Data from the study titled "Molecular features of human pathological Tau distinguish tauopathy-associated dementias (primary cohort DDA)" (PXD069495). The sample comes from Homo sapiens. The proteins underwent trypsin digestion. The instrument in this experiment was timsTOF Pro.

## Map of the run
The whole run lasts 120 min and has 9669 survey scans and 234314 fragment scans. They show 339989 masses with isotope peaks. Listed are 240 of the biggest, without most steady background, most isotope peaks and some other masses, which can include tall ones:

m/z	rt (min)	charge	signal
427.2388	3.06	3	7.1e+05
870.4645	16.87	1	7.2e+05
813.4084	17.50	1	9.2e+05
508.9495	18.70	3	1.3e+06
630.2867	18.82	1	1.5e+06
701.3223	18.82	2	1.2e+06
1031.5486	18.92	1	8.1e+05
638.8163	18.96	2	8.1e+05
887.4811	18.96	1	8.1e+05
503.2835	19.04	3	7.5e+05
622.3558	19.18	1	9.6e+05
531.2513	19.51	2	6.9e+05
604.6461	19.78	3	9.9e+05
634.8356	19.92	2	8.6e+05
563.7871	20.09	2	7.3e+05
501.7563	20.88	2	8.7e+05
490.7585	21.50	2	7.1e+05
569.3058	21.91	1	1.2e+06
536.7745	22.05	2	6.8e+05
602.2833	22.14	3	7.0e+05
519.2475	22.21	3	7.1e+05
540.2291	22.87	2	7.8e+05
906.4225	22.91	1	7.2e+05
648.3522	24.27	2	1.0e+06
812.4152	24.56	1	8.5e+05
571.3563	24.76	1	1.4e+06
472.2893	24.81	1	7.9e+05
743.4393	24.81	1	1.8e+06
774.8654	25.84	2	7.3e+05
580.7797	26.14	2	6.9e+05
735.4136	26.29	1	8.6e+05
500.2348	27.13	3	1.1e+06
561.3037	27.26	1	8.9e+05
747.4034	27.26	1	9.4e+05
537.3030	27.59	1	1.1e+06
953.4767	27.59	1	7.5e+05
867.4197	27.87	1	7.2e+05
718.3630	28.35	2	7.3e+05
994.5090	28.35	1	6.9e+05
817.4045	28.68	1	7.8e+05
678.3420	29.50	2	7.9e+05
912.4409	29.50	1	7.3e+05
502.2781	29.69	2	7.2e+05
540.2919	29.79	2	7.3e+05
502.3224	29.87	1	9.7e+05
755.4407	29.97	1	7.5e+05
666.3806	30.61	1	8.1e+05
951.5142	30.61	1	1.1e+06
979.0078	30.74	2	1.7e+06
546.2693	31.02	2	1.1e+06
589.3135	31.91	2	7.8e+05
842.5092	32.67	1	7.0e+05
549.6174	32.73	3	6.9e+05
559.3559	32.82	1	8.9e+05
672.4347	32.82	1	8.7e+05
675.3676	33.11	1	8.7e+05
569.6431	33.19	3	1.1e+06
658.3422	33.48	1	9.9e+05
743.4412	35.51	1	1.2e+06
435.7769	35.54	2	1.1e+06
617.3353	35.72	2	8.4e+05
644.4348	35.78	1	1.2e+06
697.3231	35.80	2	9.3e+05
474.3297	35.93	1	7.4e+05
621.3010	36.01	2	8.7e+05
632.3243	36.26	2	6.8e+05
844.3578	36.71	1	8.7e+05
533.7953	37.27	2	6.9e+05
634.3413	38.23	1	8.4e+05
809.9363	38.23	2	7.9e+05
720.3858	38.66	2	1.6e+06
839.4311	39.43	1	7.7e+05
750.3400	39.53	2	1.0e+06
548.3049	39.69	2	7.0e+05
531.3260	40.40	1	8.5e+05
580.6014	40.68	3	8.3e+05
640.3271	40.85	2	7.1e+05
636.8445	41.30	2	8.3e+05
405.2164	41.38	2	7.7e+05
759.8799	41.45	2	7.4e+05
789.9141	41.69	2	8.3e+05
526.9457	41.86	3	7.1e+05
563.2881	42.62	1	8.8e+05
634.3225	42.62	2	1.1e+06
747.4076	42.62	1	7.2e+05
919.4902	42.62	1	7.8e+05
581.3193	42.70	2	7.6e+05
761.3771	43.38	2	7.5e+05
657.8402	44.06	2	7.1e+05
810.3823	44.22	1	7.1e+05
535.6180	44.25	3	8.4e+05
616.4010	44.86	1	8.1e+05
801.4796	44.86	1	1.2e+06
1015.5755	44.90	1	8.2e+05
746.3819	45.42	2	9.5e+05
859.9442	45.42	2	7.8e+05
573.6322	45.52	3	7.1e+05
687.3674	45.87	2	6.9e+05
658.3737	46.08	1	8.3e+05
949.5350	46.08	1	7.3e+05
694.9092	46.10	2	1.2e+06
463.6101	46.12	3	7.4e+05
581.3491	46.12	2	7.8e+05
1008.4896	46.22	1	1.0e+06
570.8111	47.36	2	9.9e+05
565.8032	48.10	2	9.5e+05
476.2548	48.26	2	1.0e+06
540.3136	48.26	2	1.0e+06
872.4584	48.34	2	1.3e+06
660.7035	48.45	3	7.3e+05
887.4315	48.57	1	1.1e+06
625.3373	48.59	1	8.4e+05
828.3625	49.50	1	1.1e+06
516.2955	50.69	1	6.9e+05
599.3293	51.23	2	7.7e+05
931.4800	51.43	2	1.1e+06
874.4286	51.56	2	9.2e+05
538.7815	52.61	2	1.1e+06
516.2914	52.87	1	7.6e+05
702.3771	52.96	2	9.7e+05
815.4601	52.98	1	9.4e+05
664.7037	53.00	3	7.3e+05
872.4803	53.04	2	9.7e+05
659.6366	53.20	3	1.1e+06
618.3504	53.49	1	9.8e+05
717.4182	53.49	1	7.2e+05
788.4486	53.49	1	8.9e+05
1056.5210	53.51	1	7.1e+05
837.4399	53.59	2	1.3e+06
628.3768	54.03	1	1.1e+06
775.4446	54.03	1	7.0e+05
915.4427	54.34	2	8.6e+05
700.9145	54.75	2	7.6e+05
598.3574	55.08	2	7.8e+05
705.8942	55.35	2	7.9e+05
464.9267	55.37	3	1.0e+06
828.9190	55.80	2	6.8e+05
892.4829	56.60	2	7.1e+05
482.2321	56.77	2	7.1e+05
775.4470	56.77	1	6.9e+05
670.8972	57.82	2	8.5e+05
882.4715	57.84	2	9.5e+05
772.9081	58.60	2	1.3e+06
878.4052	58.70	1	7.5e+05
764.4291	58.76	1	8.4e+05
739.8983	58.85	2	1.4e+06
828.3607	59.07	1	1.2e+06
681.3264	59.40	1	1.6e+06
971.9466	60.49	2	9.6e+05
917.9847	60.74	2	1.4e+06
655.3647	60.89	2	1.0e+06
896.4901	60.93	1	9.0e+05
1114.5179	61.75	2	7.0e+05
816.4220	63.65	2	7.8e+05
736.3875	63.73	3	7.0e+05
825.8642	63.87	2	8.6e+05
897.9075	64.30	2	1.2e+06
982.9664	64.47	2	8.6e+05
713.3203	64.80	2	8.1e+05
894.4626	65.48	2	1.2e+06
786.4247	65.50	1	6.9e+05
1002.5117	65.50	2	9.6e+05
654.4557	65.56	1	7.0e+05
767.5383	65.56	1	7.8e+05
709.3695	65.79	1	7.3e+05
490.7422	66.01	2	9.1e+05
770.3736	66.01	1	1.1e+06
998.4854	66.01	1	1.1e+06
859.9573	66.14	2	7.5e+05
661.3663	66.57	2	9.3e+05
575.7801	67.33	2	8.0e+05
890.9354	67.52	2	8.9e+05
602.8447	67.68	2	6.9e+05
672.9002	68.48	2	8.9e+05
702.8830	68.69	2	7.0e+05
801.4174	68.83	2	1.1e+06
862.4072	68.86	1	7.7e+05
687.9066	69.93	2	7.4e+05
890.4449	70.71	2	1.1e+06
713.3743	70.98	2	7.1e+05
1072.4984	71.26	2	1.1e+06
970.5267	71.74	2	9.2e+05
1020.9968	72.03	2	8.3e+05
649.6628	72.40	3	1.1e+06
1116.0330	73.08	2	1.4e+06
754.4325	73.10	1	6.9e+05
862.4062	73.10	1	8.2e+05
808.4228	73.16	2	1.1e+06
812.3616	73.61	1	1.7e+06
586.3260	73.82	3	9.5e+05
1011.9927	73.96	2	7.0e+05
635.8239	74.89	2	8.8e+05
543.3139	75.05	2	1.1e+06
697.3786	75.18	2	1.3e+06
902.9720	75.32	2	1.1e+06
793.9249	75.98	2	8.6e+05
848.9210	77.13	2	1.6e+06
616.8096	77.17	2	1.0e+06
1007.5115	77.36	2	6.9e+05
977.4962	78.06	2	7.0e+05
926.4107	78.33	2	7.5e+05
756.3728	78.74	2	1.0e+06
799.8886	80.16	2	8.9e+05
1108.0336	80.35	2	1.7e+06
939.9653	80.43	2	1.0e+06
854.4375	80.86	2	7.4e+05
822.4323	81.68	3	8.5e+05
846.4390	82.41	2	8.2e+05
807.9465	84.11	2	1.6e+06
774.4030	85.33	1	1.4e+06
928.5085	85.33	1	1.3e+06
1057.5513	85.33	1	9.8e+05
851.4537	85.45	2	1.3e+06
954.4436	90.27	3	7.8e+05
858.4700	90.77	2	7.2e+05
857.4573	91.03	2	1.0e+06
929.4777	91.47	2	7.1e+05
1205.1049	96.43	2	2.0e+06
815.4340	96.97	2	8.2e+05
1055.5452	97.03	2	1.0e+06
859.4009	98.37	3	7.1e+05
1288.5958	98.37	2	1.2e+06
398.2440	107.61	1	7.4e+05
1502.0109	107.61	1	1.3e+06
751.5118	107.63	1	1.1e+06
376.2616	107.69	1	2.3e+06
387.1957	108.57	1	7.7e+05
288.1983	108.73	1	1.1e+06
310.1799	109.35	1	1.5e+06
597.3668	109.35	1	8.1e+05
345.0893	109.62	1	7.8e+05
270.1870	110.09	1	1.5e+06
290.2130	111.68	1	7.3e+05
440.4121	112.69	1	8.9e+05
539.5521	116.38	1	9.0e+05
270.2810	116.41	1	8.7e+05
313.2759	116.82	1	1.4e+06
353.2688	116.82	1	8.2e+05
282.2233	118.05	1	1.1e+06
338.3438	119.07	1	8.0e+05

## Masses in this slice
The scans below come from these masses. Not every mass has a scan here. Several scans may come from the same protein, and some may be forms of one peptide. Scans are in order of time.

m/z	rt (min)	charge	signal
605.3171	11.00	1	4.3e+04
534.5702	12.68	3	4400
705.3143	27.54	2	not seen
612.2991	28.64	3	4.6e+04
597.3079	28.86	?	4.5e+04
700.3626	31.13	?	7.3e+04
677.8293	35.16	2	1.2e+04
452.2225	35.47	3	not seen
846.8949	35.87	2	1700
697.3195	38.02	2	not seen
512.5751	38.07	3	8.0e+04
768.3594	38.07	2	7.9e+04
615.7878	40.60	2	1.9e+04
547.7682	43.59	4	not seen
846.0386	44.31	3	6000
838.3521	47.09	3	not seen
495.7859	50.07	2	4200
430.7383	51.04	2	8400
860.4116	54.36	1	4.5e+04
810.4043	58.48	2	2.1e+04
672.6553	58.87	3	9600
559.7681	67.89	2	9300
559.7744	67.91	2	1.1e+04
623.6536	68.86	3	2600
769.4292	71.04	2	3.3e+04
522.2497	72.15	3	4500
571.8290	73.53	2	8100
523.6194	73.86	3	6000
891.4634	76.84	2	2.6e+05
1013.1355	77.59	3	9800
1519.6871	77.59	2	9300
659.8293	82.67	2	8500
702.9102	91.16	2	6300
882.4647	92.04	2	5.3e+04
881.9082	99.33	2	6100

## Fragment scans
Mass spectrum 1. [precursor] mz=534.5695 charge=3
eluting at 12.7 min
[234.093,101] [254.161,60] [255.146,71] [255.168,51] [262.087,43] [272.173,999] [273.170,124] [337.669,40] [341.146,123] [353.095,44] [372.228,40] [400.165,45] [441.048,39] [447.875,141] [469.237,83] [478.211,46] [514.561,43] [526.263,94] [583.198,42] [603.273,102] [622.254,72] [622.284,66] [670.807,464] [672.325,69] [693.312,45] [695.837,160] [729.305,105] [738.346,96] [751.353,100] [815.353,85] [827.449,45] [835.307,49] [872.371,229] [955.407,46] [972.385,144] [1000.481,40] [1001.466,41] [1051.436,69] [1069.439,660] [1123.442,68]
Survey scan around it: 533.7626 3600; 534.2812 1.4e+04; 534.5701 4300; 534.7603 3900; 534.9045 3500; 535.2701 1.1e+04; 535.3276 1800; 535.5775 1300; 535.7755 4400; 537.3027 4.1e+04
Hits:
- SC[Propionamide]PGADKGPDTDDPR - 99%
From: Protein kinase C alpha type (PRKCA, P17252)
Annotation:
y2 +PR 272.17
y5 +TDD 603.27
y7 +PD 815.35
y8 +G 872.37
y9 +K 1000.48
y12^2 +GAD 622.28
y13^2 +P 670.81
b2 +SC[Propionamide] 262.09
y2-18 254.16
y2-17 255.15
a2 234.09
internal PGAD 341.15
internal C[Propionamide]PGA 400.17
internal PGADKG 526.26

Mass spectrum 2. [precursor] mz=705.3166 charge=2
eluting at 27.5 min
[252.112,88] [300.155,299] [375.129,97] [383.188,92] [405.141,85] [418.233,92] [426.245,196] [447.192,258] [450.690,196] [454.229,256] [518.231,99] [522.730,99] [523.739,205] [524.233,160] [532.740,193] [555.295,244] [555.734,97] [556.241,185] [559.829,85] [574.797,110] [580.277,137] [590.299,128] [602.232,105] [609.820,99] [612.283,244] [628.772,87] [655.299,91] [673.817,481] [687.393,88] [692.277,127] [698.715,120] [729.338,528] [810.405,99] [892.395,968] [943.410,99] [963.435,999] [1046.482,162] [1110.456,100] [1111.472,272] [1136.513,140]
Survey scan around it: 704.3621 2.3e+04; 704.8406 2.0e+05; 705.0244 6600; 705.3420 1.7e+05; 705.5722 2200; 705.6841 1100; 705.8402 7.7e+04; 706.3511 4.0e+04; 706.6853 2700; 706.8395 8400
Hits:
- ADLM[Oxidation]AYC[Propionamide]EAHAK - 99%
From: Guanine nucleotide-binding protein G(I)/G(S)/G(O) subunit gamma-2 (GNG2, P59768)
Annotation:
y4 426.25
y5 +E 555.30
y6 +C[Propionamide] 729.34
y7 +Y 892.40
y8 +A 963.44
y9 +M[Oxidation] 1110.46
y9^2 555.73
y10^2 +L 612.28
b3 +ADL 300.16
b4 +M[Oxidation] 447.19
b5 +A 518.23
y9-64^2 523.74
b5-64 454.23

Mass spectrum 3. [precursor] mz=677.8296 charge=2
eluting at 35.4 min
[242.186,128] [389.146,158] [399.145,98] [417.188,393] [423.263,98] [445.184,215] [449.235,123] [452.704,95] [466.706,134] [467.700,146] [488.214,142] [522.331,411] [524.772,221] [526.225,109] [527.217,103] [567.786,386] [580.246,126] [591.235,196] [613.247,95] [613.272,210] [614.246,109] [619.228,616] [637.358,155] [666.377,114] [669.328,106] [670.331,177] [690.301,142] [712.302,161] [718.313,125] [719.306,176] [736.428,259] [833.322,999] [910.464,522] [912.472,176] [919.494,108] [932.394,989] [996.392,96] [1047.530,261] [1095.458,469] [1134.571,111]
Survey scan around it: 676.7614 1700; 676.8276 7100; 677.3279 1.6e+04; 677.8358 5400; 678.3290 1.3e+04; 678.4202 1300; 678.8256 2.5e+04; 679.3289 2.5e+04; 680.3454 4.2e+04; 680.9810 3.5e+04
Hits:
- GYSHC[Propionamide]VDVYIK - 99%
From: Exocyst complex component 5 (EXOC5, O00471)
Annotation:
y3 +YIK 423.26
y4 +V 522.33
y5 +D 637.36
y6 +V 736.43
y7 +C[Propionamide] 910.46
y8 +H 1047.53
y9 +S 1134.57
y9^2 567.79
b4 445.18
b5 +C[Propionamide] 619.23
b7 +VD 833.32
b8 +V 932.39
b8^2 466.71
b9 +Y 1095.46
y2-18 242.19
a4 417.19
a5 591.24
internal SHC[Propionamide] 399.15

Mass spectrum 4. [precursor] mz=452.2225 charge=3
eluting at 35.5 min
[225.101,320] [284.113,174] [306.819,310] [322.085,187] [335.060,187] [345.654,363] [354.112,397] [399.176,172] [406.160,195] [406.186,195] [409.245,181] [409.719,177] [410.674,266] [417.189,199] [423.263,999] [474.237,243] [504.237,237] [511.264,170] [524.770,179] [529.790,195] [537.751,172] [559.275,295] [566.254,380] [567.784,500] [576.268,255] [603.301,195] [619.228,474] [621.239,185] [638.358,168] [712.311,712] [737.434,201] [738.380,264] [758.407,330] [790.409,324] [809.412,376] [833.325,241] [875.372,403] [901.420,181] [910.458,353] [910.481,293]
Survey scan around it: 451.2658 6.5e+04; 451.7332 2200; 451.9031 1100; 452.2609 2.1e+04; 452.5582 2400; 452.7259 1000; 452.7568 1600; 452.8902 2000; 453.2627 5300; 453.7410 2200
The same neutral mass as scan 3, at another charge and at about the same time. Recurring here: that scan's b5, b7, y3, y7 and y9^2.
Hits:
- GYSHC[Propionamide]VDVYIK - 95%
From: Exocyst complex component 5 (EXOC5, O00471)
Annotation:
y3 +YIK 423.26
y7 910.48
y9^2 +SH 567.78
b5 619.23
b7 +VD 833.33
y9-17^2 559.28

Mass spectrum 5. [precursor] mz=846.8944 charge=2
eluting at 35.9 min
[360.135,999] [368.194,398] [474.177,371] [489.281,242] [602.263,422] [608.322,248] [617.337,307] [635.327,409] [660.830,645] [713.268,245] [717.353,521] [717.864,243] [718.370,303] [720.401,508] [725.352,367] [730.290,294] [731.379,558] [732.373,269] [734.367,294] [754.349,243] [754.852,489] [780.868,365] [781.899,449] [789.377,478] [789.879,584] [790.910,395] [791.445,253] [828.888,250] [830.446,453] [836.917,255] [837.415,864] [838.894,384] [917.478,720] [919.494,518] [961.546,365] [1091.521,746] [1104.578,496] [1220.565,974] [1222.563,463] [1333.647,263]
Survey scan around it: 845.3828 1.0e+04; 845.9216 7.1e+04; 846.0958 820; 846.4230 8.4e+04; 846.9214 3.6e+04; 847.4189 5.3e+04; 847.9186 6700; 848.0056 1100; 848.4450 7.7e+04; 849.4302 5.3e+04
Hits:
- NAC[Propionamide]IEC[Propionamide]SVNQNSIR - 99%
From: Ataxin-10 (ATXN10, Q9UBB4)
Annotation:
y4 489.28
y5 +Q 617.34
y6 +N 731.38
y7 +V 830.45
y8 +S 917.48
y9 +C[Propionamide] 1091.52
y10 +E 1220.57
y11 +I 1333.65
y12^2 +C[Propionamide] 754.35
y13^2 +A 789.88
b3 +NAC[Propionamide] 360.14
b5 +IE 602.26
y13-18^2 780.87

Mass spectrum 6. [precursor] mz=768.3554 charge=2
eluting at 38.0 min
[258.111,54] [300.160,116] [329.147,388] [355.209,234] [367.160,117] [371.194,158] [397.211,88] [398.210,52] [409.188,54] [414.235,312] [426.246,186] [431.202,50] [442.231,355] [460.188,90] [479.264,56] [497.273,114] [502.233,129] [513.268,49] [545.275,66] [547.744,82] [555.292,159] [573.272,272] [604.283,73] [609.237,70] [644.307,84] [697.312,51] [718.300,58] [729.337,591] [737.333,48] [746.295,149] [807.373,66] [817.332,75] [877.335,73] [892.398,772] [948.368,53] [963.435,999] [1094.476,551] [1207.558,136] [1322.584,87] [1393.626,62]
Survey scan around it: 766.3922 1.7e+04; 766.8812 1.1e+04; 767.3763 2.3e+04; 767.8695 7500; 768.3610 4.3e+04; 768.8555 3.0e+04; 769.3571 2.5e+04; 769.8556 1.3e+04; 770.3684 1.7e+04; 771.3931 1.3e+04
Relative to scan 2, the neutral mass is about 126.08 Da heavier. The peaks in common include scan 2's y4, y5, y6, y7 and y8. Moved by the same mass: that scan's b4 to 573.27 (b6 here), b5 to 644.31 (b7 here).
Hits:
- AAADLMAYC[Propionamide]EAHAK - 99%
From: Guanine nucleotide-binding protein G(I)/G(S)/G(O) subunit gamma-2 (GNG2, P59768)
Annotation:
y3 +HAK 355.21
y4 +A 426.25
y5 +E 555.29
y6 +C[Propionamide] 729.34
y7 +Y 892.40
y8 +A 963.44
y9 +M 1094.48
y9^2 547.74
y10 +L 1207.56
y10^2 604.28
y11 +D 1322.58
y12 +A 1393.63
y12^2 697.31
b4 329.15
b5 +L 442.23
b6 +M 573.27
b7 +A 644.31
b8 +Y 807.37
a5 414.24
a6 545.28
internal AAD 258.11
internal AADL 371.19

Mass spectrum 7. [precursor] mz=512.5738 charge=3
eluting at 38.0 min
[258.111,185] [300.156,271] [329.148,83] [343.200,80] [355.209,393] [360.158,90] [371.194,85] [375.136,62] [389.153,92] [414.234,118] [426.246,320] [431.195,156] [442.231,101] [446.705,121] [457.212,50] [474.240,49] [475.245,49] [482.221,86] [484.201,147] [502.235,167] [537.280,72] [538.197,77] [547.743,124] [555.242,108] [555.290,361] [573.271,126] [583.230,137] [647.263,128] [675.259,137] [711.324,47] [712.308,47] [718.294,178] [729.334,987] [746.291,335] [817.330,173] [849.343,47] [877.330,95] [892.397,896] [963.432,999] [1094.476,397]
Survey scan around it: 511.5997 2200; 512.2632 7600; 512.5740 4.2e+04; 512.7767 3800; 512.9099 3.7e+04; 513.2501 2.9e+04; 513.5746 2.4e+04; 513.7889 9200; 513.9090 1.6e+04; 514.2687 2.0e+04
The same neutral mass as scan 6, in a different charge state and at about the same time. Shared peaks include scan 6's y3, y4, y5, y6, y7, y8, y9 and y9^2.
Hits:
- AAADLMAYC[Propionamide]EAHAK - 99%
From: Guanine nucleotide-binding protein G(I)/G(S)/G(O) subunit gamma-2 (GNG2, P59768)
Annotation:
y3 +HAK 355.21
y4 +A 426.25
y5 +E 555.29
y6 +C[Propionamide] 729.33
y7 +Y 892.40
y7^2 446.71
y8 +A 963.43
y8^2 482.22
y9 +M 1094.48
y9^2 547.74
b4 329.15
b5 +L 442.23
b6 +M 573.27
y5-18 537.28
y6-18 711.32
y6-17 712.31
a5 414.23
internal AAD 258.11
internal ADL 300.16
internal DLM 360.16
internal AADL 371.19
internal C[Propionamide]EA 375.14
internal ADLM 431.20
internal AYC[Propionamide]E 538.20

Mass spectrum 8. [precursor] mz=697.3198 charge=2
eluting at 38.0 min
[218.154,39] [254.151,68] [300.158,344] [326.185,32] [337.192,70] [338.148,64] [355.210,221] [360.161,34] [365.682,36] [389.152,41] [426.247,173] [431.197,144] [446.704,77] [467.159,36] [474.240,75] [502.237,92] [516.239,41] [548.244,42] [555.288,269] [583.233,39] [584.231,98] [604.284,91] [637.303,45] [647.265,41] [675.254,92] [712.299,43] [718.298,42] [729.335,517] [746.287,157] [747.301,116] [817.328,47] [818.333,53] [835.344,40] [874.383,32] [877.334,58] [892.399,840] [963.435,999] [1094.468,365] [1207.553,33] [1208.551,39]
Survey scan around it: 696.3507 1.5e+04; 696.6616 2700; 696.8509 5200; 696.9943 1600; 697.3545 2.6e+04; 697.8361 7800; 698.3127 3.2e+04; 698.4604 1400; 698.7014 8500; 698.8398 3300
Against scan 2, this peptide measures about 15.99 Da lighter. Recurring here: that scan's b3, y4, y5, y6, y7 and y8. Shifted by that mass, divided by the ion's charge: scan 2's b4 to 431.20, b5 to 502.24, y9 to 1094.47, y10^2 to 604.28.
Hits:
- ADLMAYC[Propionamide]EAHAK - 99%
From: Guanine nucleotide-binding protein G(I)/G(S)/G(O) subunit gamma-2 (GNG2, P59768)
Annotation:
y2 +AK 218.15
y3 +H 355.21
y4 +A 426.25
y5 +E 555.29
y6 +C[Propionamide] 729.34
y7 +Y 892.40
y7^2 446.70
y8 +A 963.44
y9 +M 1094.47
y10 +L 1207.55
y10^2 604.28
b3 +ADL 300.16
b4 +M 431.20
b5 +A 502.24
y7-18 874.38
a5 474.24
internal EAH 338.15
internal DLM 360.16
internal YC[Propionamide]E 467.16
y10 M+1 1208.55

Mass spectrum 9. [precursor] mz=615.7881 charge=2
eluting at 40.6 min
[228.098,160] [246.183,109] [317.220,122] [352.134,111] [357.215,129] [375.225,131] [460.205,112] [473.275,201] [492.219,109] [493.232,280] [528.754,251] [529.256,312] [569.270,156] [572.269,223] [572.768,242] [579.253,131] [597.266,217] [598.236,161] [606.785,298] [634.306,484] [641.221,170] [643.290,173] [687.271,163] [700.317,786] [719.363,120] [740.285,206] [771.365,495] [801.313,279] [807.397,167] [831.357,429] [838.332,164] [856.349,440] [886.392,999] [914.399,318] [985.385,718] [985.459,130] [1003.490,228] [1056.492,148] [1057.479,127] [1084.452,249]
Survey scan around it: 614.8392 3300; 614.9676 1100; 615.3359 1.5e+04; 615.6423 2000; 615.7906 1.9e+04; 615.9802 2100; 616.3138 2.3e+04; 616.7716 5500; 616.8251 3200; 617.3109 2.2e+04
Hits:
- SSAVDHGSDEVK - 99%
From: T-complex protein 1 subunit beta (CCT2, P78371)
Annotation:
y2 +VK 246.18
y3 +E 375.23
y6 +GSD 634.31
y7 +H 771.37
y8 +D 886.39
y9 +V 985.46
y9^2 493.23
y10 +A 1056.49
y10^2 528.75
y11^2 +S 572.27
b5 460.21
b6 +H 597.27
b9 +GSD 856.35
b10 +E 985.39
b11 +V 1084.45
y3-18 357.22
b3-18 228.10
b6-18 579.25
b9-18 838.33
a6 569.27
precursor-18^2 606.79
y10^2 M+1 529.26
y11^2 M+1 572.77

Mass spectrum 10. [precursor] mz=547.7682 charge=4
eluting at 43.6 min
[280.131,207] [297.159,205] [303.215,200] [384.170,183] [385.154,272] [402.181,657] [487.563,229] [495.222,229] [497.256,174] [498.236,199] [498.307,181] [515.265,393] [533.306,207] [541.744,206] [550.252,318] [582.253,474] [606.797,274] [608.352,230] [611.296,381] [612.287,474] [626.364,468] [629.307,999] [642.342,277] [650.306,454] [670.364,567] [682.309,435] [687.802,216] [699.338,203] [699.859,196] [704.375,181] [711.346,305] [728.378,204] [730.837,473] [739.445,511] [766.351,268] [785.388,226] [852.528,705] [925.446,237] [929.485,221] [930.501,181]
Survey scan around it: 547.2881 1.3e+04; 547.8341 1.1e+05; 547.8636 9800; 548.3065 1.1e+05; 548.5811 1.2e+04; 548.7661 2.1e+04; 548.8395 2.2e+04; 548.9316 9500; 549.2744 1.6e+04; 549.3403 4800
Hits:
- QC[Propionamide]VINVPSLC[Propionamide]GM[Oxidation]DHTEKR - 99%
From: Protein kinase C alpha type (PRKCA, P17252)
Annotation:
y2 +KR 303.22
y4 +TE 533.31
y5 +H 670.36
y6 +D 785.39
y8^2 +GM[Oxidation] 495.22
y9^2 +C[Propionamide] 582.25
y11^2 +SL 682.31
y12^2 +P 730.84
y12^3 487.56
b3 +QC[Propionamide]V 402.18
b4 +I 515.27
b5 +N 629.31
b6 +V 728.38
y8-64 925.45
y9-64^2 550.25
y11-64^2 650.31
b3-18 384.17
b3-17 385.15
b4-18 497.26
b4-17 498.24
b5-18 611.30
b5-17 612.29
b6-17 711.35
Apparently also in the isolation window: LEILQIHTK (2+, m/z 547.84): y4 498.31, y5 626.36, y6 739.45, y7 852.53

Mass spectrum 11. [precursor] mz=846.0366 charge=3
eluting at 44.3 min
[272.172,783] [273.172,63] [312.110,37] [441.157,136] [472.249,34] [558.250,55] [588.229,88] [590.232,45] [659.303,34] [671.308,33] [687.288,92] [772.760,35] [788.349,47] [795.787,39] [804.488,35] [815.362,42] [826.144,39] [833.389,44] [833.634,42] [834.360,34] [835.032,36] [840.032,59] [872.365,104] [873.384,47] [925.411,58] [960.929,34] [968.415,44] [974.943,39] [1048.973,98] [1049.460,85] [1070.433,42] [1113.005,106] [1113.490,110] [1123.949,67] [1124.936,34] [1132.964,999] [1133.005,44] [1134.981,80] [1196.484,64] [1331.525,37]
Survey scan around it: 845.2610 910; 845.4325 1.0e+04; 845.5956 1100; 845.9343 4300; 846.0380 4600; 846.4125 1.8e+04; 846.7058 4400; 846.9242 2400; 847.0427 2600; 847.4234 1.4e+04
Against scan 1, the neutral mass is about 934.40 Da heavier. Recurring here: scan 1's y2, y7 and y8. Moved by the same mass: scan 1's b2 to 1196.48 (b9 here).
Hits:
- C[Propionamide]HEFVTFSC[Propionamide]PGADKGPDTDDPR - 90%
From: Protein kinase C alpha type (PRKCA, P17252)
Annotation:
y2 +PR 272.17
y7 815.36
y8 +G 872.37
y10^2 +DK 558.25
y17^2 925.41
y18^2 +V 974.94
y20^2 +EF 1113.01
b2 +C[Propionamide]H 312.11
b3 +E 441.16
b4 +F 588.23
b5 +V 687.29
b6 +T 788.35
b9 +FSC[Propionamide] 1196.48
b20^2 1132.96
b20-18^2 1123.95
a5 659.30
precursor-18^3 840.03

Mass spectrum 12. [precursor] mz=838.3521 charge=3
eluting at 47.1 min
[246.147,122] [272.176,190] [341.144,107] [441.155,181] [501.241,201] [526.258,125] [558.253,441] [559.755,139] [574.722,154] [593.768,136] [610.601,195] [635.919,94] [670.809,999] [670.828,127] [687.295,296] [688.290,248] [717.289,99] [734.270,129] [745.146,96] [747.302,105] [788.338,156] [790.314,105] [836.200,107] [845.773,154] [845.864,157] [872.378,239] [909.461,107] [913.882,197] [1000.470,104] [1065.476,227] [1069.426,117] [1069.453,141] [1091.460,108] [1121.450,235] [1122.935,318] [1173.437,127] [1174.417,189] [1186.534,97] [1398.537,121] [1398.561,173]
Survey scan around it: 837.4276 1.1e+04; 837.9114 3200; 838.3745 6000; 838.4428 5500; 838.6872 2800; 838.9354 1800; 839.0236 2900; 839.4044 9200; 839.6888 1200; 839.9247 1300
Hits:
- C[Propionamide]HEFVTFSC[Trioxidation]PGADKGPDTDDPR - 40%
- none of these - 60%
From: Protein kinase C alpha type (PRKCA, P17252), if the peptide is right
Annotation:
y2 +PR 272.18
y8 872.38
y9 +K 1000.47
y10^2 +D 558.25
y11 +A 1186.53
y11^2 593.77
y13^2 +PG 670.81
y17^2 913.88
b3 +C[Propionamide]HE 441.16
b5 +FV 687.30
b6 +T 788.34
b9 +FSC[Trioxidation] 1173.44
b12 +PGA 1398.54
b20^2 1121.45
internal PGAD 341.14

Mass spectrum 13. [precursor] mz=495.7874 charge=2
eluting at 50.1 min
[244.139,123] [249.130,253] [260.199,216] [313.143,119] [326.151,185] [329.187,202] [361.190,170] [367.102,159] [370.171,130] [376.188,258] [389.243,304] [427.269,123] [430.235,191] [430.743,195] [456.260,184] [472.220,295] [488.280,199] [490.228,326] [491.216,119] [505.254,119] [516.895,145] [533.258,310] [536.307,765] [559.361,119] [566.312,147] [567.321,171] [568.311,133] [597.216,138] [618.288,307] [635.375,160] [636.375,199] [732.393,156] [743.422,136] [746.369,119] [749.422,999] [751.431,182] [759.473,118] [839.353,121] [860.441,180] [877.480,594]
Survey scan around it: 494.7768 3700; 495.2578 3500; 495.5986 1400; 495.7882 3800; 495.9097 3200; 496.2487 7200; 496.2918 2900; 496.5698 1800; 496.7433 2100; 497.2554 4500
Hits:
- IQNVFEIK - 99%
From: Exocyst complex component 5 (EXOC5, O00471)
Annotation:
y2 +IK 260.20
y3 +E 389.24
y4 +F 536.31
y5 +V 635.38
y6 +N 749.42
y7 +Q 877.48
y6-17 732.39
y7-17 860.44
y7-18^2 430.24
internal NVF 361.19
internal VFE 376.19
internal NVFE 490.23

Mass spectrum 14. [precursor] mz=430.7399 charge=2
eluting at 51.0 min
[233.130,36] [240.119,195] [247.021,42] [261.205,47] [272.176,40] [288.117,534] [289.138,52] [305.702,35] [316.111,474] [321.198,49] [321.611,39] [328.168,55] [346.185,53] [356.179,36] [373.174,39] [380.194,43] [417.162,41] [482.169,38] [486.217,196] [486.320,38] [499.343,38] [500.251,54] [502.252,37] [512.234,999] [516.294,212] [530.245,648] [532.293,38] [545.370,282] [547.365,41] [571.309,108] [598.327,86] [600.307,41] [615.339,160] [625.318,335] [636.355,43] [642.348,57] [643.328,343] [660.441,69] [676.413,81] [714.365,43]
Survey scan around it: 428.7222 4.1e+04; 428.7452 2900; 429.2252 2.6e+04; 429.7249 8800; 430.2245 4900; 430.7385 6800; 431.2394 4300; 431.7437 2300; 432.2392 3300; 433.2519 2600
Hits: no peptide assigned

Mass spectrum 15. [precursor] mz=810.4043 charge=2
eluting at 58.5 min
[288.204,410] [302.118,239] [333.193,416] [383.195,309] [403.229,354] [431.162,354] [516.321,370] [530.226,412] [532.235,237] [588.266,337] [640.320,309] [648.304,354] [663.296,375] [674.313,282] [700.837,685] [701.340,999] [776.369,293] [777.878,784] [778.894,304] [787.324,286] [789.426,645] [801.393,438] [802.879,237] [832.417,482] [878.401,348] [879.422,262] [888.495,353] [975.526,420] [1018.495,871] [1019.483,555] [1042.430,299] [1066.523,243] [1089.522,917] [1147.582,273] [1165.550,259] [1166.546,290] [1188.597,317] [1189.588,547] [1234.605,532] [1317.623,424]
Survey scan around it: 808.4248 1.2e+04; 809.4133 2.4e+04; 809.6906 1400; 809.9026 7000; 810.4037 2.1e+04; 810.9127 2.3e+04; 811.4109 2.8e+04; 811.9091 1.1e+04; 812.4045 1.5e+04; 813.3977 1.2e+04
Hits:
- VGASASDGSVC[Propionamide]VLDLR - 99%
From: F-box-like/WD repeat-containing protein TBL1XR1 (TBL1XR1, Q9BZK7) (or a close relative)
Annotation:
y2 +LR 288.20
y3 +D 403.23
y6 +C[Propionamide]VL 789.43
y7 +V 888.50
y8 +S 975.53
y10 +DG 1147.58
y11 +S 1234.61
b7 588.27
precursor-18^2 801.39

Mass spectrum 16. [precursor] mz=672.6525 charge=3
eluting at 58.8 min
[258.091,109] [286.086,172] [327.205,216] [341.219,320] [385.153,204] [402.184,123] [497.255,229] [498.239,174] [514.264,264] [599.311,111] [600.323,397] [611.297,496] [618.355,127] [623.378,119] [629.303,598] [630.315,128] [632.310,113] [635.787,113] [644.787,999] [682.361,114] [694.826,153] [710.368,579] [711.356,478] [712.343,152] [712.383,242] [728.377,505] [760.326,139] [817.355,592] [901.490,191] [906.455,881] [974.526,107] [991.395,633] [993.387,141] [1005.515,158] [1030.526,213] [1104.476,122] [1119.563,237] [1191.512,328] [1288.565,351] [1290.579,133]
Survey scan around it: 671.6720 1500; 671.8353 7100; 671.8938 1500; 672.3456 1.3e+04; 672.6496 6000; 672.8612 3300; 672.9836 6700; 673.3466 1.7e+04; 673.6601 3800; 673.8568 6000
Compared with scan 10, the neutral mass is about 172.11 Da lighter. The peaks in common include that scan's b3, b5 and b6. Moved by the same mass, divided by the ion's charge: that scan's y12^2 to 644.79 (y11^2 here).
Hits:
- QC[Propionamide]VINVPSLC[Propionamide]GMDHTEK - 99%
From: Protein kinase C alpha type (PRKCA, P17252)
Annotation:
y4 514.26
y6 +MD 760.33
y7 +G 817.36
y8 +C[Propionamide] 991.40
y9 +L 1104.48
y10 +S 1191.51
y11 +P 1288.57
y11^2 644.79
b3 +QC[Propionamide]V 402.18
b5 +IN 629.30
b6 +V 728.38
y11-18^2 635.79
b2-17 286.09
b3-17 385.15
b4-18 497.26
b4-17 498.24
b5-18 611.30
b6-18 710.37
b6-17 711.36

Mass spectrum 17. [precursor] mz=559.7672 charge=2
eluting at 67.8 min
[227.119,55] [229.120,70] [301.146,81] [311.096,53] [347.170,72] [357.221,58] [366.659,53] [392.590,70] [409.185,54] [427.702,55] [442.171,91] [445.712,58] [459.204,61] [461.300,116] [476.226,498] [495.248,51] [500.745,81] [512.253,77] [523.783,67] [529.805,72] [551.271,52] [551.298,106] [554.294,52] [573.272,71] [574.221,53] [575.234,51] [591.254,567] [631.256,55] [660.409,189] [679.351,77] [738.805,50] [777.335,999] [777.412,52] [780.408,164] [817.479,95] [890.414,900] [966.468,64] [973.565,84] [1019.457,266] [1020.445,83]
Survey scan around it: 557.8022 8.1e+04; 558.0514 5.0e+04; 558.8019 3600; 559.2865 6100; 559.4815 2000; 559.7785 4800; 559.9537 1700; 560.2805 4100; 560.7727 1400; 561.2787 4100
Hits:
- VEIWDWDR - 99%
From: Protein kinase C alpha type (PRKCA, P17252)
Annotation:
y3 +WDR 476.23
y4 +D 591.25
y5 +W 777.34
y6 +I 890.41
y6^2 445.71
y7 +E 1019.46
b2 +VE 229.12
y3-17 459.20
y4-17 574.22

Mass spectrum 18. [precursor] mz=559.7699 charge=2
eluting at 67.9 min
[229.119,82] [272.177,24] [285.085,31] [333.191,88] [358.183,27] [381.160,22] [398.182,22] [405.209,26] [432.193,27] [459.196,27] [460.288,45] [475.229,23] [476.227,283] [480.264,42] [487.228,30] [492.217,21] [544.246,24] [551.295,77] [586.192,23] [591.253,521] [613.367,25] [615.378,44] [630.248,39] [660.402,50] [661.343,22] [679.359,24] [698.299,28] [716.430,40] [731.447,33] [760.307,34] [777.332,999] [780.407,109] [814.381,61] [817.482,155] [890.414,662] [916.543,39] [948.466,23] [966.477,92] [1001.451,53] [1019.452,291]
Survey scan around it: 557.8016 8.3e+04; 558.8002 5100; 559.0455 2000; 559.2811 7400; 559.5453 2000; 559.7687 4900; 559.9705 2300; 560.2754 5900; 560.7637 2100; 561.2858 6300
Same precursor as scan 17 and at about the same time. Recurring here: scan 17's b2, y3, y4, y5, y6 and y7.
Hits:
- VEIWDWDR - 99%
From: Protein kinase C alpha type (PRKCA, P17252)
Annotation:
y3 +WDR 476.23
y4 +D 591.25
y5 +W 777.33
y6 +I 890.41
y7 +E 1019.45
b2 +VE 229.12
y3-17 459.20
y5-17 760.31
y7-18 1001.45

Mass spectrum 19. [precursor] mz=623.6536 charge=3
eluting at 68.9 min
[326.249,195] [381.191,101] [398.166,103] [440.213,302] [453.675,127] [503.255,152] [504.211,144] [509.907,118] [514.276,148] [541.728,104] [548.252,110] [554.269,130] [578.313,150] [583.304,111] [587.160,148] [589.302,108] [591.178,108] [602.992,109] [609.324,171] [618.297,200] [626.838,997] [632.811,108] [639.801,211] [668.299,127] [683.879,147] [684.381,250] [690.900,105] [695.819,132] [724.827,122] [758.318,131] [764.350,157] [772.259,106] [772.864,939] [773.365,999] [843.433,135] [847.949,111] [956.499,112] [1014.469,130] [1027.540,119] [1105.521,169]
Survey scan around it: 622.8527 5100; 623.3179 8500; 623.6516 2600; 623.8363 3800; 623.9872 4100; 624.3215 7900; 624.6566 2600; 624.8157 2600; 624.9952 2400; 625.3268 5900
Hits:
- GGLEM[Oxidation]LPQALETHLTSR - 90%
From: Protoporphyrinogen oxidase (PPOX, P50336)
Annotation:
y7 843.43
y8 +L 956.50
y9 +A 1027.54
y9^2 514.28
y10^2 +Q 578.31
y11^2 +P 626.84
b5 504.21
b5-64 440.21
internal LEM[Oxidation]L 503.26

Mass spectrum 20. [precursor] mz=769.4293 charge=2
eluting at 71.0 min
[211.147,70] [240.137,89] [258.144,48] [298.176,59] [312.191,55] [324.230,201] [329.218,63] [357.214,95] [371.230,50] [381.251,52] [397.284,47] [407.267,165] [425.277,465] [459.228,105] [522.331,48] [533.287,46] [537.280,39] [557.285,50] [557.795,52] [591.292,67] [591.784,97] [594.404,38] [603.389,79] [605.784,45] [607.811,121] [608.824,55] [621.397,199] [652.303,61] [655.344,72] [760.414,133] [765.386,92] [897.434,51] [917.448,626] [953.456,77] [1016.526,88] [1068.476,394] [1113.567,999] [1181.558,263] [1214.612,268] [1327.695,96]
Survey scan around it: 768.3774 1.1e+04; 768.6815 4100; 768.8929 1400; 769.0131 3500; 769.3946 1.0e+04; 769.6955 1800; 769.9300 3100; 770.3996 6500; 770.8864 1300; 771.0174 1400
Hits:
- PLLTPVPASENPFR - 90%
From: Guanine nucleotide-binding protein G(I)/G(S)/G(O) subunit gamma-2 (GNG2, P59768)
Annotation:
y4 533.29
y8 917.45
y8^2 459.23
y9 +V 1016.53
y10 +P 1113.57
y10^2 557.29
y11 +T 1214.61
y11^2 607.81
y12 +L 1327.70
b2 +PL 211.15
b3 +L 324.23
b4 +T 425.28
b5 +P 522.33
b6 +V 621.40
y12-18^2 655.34
b4-18 407.27
b6-18 603.39
a4 397.28
precursor-18^2 760.41
internal TPV 298.18
internal LTP 312.19

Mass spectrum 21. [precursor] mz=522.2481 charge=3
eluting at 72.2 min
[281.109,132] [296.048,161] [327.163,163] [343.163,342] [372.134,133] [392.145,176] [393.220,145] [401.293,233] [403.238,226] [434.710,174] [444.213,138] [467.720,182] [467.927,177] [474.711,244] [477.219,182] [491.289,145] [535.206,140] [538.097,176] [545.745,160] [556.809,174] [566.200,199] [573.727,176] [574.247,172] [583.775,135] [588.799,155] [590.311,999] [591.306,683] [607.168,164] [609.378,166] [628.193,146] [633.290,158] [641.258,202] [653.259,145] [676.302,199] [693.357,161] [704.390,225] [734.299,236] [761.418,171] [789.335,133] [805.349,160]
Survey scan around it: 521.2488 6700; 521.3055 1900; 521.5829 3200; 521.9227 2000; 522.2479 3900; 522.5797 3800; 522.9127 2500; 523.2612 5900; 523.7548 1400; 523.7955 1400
Hits:
- NDIFEDAGILC[Propionamide]QR - 90%
From: Exocyst complex component 5 (EXOC5, O00471)
Annotation:
y3 +C[Propionamide]QR 477.22
y4 +L 590.31
b3 +NDI 343.16
b6 +FED 734.30
b7 +A 805.35
internal FED 392.15

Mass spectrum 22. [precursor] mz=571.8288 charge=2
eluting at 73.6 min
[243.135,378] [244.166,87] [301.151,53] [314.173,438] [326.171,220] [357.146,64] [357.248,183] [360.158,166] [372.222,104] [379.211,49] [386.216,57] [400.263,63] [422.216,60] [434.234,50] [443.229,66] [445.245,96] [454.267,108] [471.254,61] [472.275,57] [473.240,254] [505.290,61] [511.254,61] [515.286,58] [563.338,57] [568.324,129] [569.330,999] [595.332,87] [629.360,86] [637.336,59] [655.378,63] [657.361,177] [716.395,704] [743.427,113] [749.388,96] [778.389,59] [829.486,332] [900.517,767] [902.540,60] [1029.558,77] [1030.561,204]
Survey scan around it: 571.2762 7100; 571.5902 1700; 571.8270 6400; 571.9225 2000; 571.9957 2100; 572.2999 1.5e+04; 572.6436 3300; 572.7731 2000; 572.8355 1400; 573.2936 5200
Hits:
- LEALFPDLPK - 99%
From: Exopolyphosphatase PRUNE1 (PRUNE1, Q86TP1)
Annotation:
y2 +PK 244.17
y3 +L 357.25
y4 +D 472.28
y5 +P 569.33
y6 +F 716.40
y7 +L 829.49
y8 +A 900.52
y9 +E 1029.56
y9^2 515.29
b2 +LE 243.14
b3 +A 314.17
y4-18 454.27
internal PDL 326.17
internal FPD 360.16
internal LFPD 473.24

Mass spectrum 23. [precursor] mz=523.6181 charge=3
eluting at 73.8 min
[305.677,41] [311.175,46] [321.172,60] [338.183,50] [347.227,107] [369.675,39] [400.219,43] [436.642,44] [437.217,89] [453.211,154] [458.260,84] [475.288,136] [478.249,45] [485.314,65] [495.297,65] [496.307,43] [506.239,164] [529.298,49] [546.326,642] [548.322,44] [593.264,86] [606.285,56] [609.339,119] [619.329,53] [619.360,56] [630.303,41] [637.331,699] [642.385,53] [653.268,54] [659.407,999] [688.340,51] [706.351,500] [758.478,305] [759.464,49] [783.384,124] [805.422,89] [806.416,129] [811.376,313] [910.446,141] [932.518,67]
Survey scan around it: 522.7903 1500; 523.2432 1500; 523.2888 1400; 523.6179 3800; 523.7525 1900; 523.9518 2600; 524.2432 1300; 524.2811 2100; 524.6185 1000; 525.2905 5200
Hits:
- SLHDALC[Propionamide]VLAQTVK - 99%
From: T-complex protein 1 subunit beta (CCT2, P78371)
Annotation:
y3 +TVK 347.23
y4 +Q 475.29
y5 +A 546.33
y6 +L 659.41
y7 +V 758.48
y8 +C[Propionamide] 932.52
b3 +SLH 338.18
b4 +D 453.21
b6 +AL 637.33
b7 +C[Propionamide] 811.38
b8 +V 910.45
y4-17 458.26
y5-17 529.30
y6-17 642.39
b5-18 506.24
a6 609.34
a7 783.38
internal AQTV 400.22
internal LHDA 437.22

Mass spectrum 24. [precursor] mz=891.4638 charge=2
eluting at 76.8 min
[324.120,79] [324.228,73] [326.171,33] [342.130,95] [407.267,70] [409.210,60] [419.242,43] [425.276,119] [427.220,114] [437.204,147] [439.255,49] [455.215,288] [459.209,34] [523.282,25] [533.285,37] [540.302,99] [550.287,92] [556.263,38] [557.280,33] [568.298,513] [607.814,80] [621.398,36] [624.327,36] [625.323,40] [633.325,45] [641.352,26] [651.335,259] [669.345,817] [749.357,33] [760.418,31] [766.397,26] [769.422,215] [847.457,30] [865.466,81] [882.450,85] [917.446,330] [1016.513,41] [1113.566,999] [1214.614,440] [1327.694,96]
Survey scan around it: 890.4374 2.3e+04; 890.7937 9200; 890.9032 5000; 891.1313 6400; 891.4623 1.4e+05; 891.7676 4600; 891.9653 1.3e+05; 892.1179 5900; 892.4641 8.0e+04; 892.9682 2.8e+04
Against scan 20, the neutral mass is about 244.07 Da heavier. The peaks in common include scan 20's y4, y8, y9, y10, y11, y11^2 and y12. Shifted by that mass: scan 20's b2 to 455.22 (b4 here), b3 to 568.30 (b5 here), b4 to 669.35 (b6 here), b5 to 766.40 (b7 here), b6 to 865.47 (b8 here).
Hits:
- EDPLLTPVPASENPFR - 99%
From: Guanine nucleotide-binding protein G(I)/G(S)/G(O) subunit gamma-2 (GNG2, P59768)
Annotation:
y3 +PFR 419.24
y4 +N 533.29
y6 +SE 749.36
y8 +PA 917.45
y9 +V 1016.51
y10 +P 1113.57
y11 +T 1214.61
y11^2 607.81
y12 +L 1327.69
y14^2 +PL 769.42
b3 +EDP 342.13
b4 +L 455.22
b5 +L 568.30
b6 +T 669.35
b7 +P 766.40
b8 +V 865.47
y14-18^2 760.42
b3-18 324.12
b4-18 437.20
b5-18 550.29
b6-18 651.34
b8-18 847.46
a4 427.22
a5 540.30
a6 641.35
precursor-18^2 882.45
internal PLL 324.23
internal DPL 326.17
internal PLLT 425.28
internal DPLL 439.26
internal PLLTPV 621.40

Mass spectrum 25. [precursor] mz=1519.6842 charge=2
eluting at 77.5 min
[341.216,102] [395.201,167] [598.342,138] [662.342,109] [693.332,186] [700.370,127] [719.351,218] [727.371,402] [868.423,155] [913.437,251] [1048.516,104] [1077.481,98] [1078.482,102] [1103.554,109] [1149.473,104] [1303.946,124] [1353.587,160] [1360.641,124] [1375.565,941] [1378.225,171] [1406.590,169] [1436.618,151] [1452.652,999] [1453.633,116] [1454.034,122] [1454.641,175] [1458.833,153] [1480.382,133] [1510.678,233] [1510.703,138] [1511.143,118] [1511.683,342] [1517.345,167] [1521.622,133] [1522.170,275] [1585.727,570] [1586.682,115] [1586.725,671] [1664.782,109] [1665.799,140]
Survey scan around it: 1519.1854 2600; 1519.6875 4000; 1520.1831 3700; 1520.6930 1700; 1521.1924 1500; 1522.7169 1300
Hits:
- LLNQEEGEYYN[Deamidated]VPIPEGDEEGNMELR - 30%
- LLNQ[Deamidated]EEGEYYNVPIPEGDEEGNMELR - 15%
- LLNQEEGEYYNVPIPEGDEEGNMELR at M+1 - 5%
- none of these - 50%
From: Protein kinase C alpha type (PRKCA, P17252), if the peptide is right
Annotation (top candidate):
y5 662.34
y6 +G 719.35
y10 1149.47
y12 +PE 1375.57
y14 +PI 1585.73
y24^2 1406.59
b3 +LLN 341.22
b6 +QEE 727.37
b8 +GE 913.44
b12 1453.63
y25-17^2 1454.64
b12-17 1436.62
precursor-18^2 1510.68
precursor-17^2 1511.14
y14 M+1 1586.73

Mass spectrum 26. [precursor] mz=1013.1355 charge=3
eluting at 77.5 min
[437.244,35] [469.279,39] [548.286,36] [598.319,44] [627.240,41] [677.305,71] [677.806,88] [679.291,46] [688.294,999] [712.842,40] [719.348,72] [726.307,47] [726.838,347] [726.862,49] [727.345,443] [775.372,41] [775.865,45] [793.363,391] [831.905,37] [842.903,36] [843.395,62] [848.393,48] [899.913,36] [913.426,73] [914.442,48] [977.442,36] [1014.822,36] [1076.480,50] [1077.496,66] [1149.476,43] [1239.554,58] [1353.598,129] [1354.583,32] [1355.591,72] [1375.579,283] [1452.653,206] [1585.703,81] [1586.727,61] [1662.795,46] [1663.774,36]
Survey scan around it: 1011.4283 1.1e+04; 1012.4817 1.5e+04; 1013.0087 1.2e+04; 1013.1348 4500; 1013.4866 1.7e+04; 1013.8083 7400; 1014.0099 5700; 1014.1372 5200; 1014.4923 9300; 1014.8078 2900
Hits:
- LLNQEEGEYYNVPIPEGDEEGNMELR - 99%
From: Protein kinase C alpha type (PRKCA, P17252)
Annotation:
y4 548.29
y6 +GN 719.35
y7 +E 848.39
y8 +E 977.44
y10 +GD 1149.48
y12 +PE 1375.58
y12^2 688.29
y14 +PI 1585.70
y14^2 793.36
y15^2 +V 842.90
y16^2 +N 899.91
b4 469.28
b5 +E 598.32
b8 +EGE 913.43
b9 +Y 1076.48
b10 +Y 1239.55
b11 +N 1353.60
b12 +V 1452.65
b14 +PI 1662.80
y12-18^2 679.29

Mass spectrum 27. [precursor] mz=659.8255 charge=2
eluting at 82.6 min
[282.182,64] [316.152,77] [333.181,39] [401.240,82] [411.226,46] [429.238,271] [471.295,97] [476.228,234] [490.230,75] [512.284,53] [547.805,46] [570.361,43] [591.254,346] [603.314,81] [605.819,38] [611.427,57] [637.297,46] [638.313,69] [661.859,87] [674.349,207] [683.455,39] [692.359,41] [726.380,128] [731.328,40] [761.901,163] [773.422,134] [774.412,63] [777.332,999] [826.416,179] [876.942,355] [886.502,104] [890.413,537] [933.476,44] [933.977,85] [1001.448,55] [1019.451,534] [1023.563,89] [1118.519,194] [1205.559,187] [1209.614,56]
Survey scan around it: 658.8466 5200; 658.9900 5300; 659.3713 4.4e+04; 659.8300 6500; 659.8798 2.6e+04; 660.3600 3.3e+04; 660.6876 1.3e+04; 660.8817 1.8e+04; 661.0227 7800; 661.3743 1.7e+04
Relative to scan 18, this peptide measures about 200.11 Da heavier. Recurring here: that scan's y3, y4, y5, y6 and y7. Moved by the same mass: scan 18's b2 to 429.24 (b4 here).
Hits:
- LSVEIWDWDR - 99%
From: Protein kinase C alpha type (PRKCA, P17252)
Annotation:
y3 +WDR 476.23
y4 +D 591.25
y5 +W 777.33
y6 +I 890.41
y7 +E 1019.45
y8 +V 1118.52
y9 +S 1205.56
b4 429.24
y7-18 1001.45
b3-18 282.18
b4-18 411.23
a4 401.24
internal SVE 316.15
Apparently also in the isolation window: ILTEAEIDAHLVALAERD (3+, m/z 660.35): y5 603.31, y6 674.35, y8 886.50, y9 1023.56

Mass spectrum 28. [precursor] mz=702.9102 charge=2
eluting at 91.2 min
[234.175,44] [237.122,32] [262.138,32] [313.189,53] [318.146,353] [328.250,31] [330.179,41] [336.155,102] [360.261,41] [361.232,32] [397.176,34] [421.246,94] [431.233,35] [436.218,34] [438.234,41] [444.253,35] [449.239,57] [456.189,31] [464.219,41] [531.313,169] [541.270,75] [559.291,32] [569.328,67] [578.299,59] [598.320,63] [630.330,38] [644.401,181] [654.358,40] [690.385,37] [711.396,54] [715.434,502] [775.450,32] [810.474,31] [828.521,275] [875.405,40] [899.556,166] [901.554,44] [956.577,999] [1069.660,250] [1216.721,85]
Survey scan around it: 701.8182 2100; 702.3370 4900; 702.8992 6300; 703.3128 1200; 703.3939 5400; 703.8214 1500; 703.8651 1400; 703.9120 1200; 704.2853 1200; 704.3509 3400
Hits:
- TSFIGAIAIGDLVK - 99%
From: T-complex protein 1 subunit beta (CCT2, P78371)
Annotation:
y5 531.31
y6 +I 644.40
y7 +A 715.43
y8 +I 828.52
y9 +A 899.56
y10 +G 956.58
y11 +I 1069.66
y12 +F 1216.72
b3 +TSF 336.16
b4 +I 449.24
b7 +GAI 690.39
b3-18 318.15
b4-18 431.23
b6-18 559.29
a4 421.25
internal GAIA 313.19

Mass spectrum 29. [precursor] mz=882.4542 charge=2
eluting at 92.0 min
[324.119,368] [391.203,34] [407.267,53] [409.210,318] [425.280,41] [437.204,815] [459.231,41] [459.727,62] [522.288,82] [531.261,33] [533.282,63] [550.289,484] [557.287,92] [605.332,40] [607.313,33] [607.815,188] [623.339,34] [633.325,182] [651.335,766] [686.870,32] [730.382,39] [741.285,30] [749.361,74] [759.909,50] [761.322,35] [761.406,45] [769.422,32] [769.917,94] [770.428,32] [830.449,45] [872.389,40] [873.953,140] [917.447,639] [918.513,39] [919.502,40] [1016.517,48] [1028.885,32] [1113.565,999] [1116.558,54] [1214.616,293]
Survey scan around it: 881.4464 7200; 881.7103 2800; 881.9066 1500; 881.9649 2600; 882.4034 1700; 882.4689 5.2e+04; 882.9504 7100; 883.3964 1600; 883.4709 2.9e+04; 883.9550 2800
Against scan 24, this peptide measures about 18.02 Da lighter. Shared peaks include scan 24's y4, y6, y8, y9, y10, y11, y11^2 and y14^2. Moved by the same mass: that scan's b3 to 324.12, b4 to 437.20, b5 to 550.29, b6 to 651.34.
Hits:
- [Glu->pyro-Glu]-EDPLLTPVPASENPFR - 75%
- none of these - 25%
From: Guanine nucleotide-binding protein G(I)/G(S)/G(O) subunit gamma-2 (GNG2, P59768), if the peptide is right
Annotation:
y4 533.28
y6 +SE 749.36
y8 +PA 917.45
y8^2 459.23
y9 +V 1016.52
y10 +P 1113.57
y10^2 557.29
y11 +T 1214.62
y11^2 607.82
y14^2 +PLL 769.42
b3 +[Glu->pyro-Glu]-EDP 324.12
b4 +L 437.20
b5 +L 550.29
b6 +T 651.34
b6-18 633.33
b7-18 730.38
a4 409.21
a6 623.34

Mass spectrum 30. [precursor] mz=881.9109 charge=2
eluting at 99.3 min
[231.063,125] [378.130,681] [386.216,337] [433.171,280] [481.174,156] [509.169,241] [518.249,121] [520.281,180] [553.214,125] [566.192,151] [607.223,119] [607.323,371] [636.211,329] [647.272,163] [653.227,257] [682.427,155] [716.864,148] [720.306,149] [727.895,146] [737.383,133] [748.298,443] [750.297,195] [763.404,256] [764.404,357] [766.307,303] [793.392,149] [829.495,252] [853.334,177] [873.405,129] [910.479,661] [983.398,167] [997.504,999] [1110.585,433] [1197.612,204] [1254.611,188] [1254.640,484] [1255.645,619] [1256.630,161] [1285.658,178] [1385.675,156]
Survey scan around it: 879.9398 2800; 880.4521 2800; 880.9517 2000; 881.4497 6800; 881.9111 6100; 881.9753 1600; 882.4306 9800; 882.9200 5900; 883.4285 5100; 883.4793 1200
Hits:
- N[Deamidated]DFMGSLSFGVSELMK - 99%
From: Protein kinase C alpha type (PRKCA, P17252)
Annotation:
y4 520.28
y7 +GVS 763.40
y8 +F 910.48
y9 +S 997.50
y10 +L 1110.59
y11 +S 1197.61
y12 +G 1254.64
y13 +M 1385.68
b2 +N[Deamidated]D 231.06
b3 +F 378.13
b4 +M 509.17
b5 +G 566.19
b6 +S 653.23
b7 +L 766.31
b8 +S 853.33
b7-18 748.30
a4 481.17
precursor-17^2 873.41
y12 M+1 1255.65

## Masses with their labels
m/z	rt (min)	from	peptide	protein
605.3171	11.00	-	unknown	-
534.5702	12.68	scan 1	SC[Propionamide]PGADKGPDTDDPR	PRKCA
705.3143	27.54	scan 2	ADLM[Oxidation]AYC[Propionamide]EAHAK	GNG2
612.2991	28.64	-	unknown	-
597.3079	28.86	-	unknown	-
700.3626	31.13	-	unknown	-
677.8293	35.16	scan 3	GYSHC[Propionamide]VDVYIK	EXOC5
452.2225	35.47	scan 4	GYSHC[Propionamide]VDVYIK	EXOC5
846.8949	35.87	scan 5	NAC[Propionamide]IEC[Propionamide]SVNQNSIR	ATXN10
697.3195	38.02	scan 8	ADLMAYC[Propionamide]EAHAK	GNG2
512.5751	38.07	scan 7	AAADLMAYC[Propionamide]EAHAK	GNG2
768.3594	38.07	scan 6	AAADLMAYC[Propionamide]EAHAK	GNG2
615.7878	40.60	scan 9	SSAVDHGSDEVK	CCT2
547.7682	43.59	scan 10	QC[Propionamide]VINVPSLC[Propionamide]GM[Oxidation]DHTEKR	PRKCA
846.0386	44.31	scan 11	C[Propionamide]HEFVTFSC[Propionamide]PGADKGPDTDDPR	PRKCA
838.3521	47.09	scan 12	C[Propionamide]HEFVTFSC[Trioxidation]PGADKGPDTDDPR (only a guess)	PRKCA, if the peptide is right
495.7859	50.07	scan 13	IQNVFEIK	EXOC5
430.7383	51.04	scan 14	unknown	-
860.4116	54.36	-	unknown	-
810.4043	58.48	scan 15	VGASASDGSVC[Propionamide]VLDLR	TBL1XR1 (or a close relative)
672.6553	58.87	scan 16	QC[Propionamide]VINVPSLC[Propionamide]GMDHTEK	PRKCA
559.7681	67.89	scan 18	VEIWDWDR	PRKCA
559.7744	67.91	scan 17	VEIWDWDR	PRKCA
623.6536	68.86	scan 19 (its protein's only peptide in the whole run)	GGLEM[Oxidation]LPQALETHLTSR	PPOX (rests on one peptide)
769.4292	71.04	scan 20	PLLTPVPASENPFR	GNG2
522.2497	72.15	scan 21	NDIFEDAGILC[Propionamide]QR	EXOC5
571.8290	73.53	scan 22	LEALFPDLPK	PRUNE1
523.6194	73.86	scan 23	SLHDALC[Propionamide]VLAQTVK	CCT2
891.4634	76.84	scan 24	EDPLLTPVPASENPFR	GNG2
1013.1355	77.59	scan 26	LLNQEEGEYYNVPIPEGDEEGNMELR	PRKCA
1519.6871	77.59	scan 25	LLNQEEGEYYN[Deamidated]VPIPEGDEEGNMELR (only a guess)	PRKCA, if the peptide is right
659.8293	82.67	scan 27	LSVEIWDWDR	PRKCA
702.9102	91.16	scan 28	TSFIGAIAIGDLVK	CCT2
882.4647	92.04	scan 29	[Glu->pyro-Glu]-EDPLLTPVPASENPFR (uncertain)	GNG2, if the peptide is right
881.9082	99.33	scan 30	N[Deamidated]DFMGSLSFGVSELMK	PRKCA

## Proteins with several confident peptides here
- Scans 1, 10, 11, 16, 17, 18, 26, 27 and 30: 8 peptides of Protein kinase C alpha type (PRKCA, P17252). These scans cover residues 78-99, 142-159, 240-249, 253-268 and 277-302 of its 672 residues. Scans 12 and 25 may belong here too.
- Scans 2, 6, 7, 8, 20 and 24: 4 peptides of Guanine nucleotide-binding protein G(I)/G(S)/G(O) subunit gamma-2 (GNG2, P59768). These scans cover residues 33-62 of its 71 residues. Scan 29 may belong here too.
- Scans 3, 4, 13 and 21: 3 peptides of Exocyst complex component 5 (EXOC5, O00471). These scans cover residues 224-234, 244-256 and 276-283 of its 708 residues.
- Scans 9, 23 and 28: 3 peptides of T-complex protein 1 subunit beta (CCT2, P78371). These scans cover residues 27-40, 143-154 and 389-402 of its 535 residues.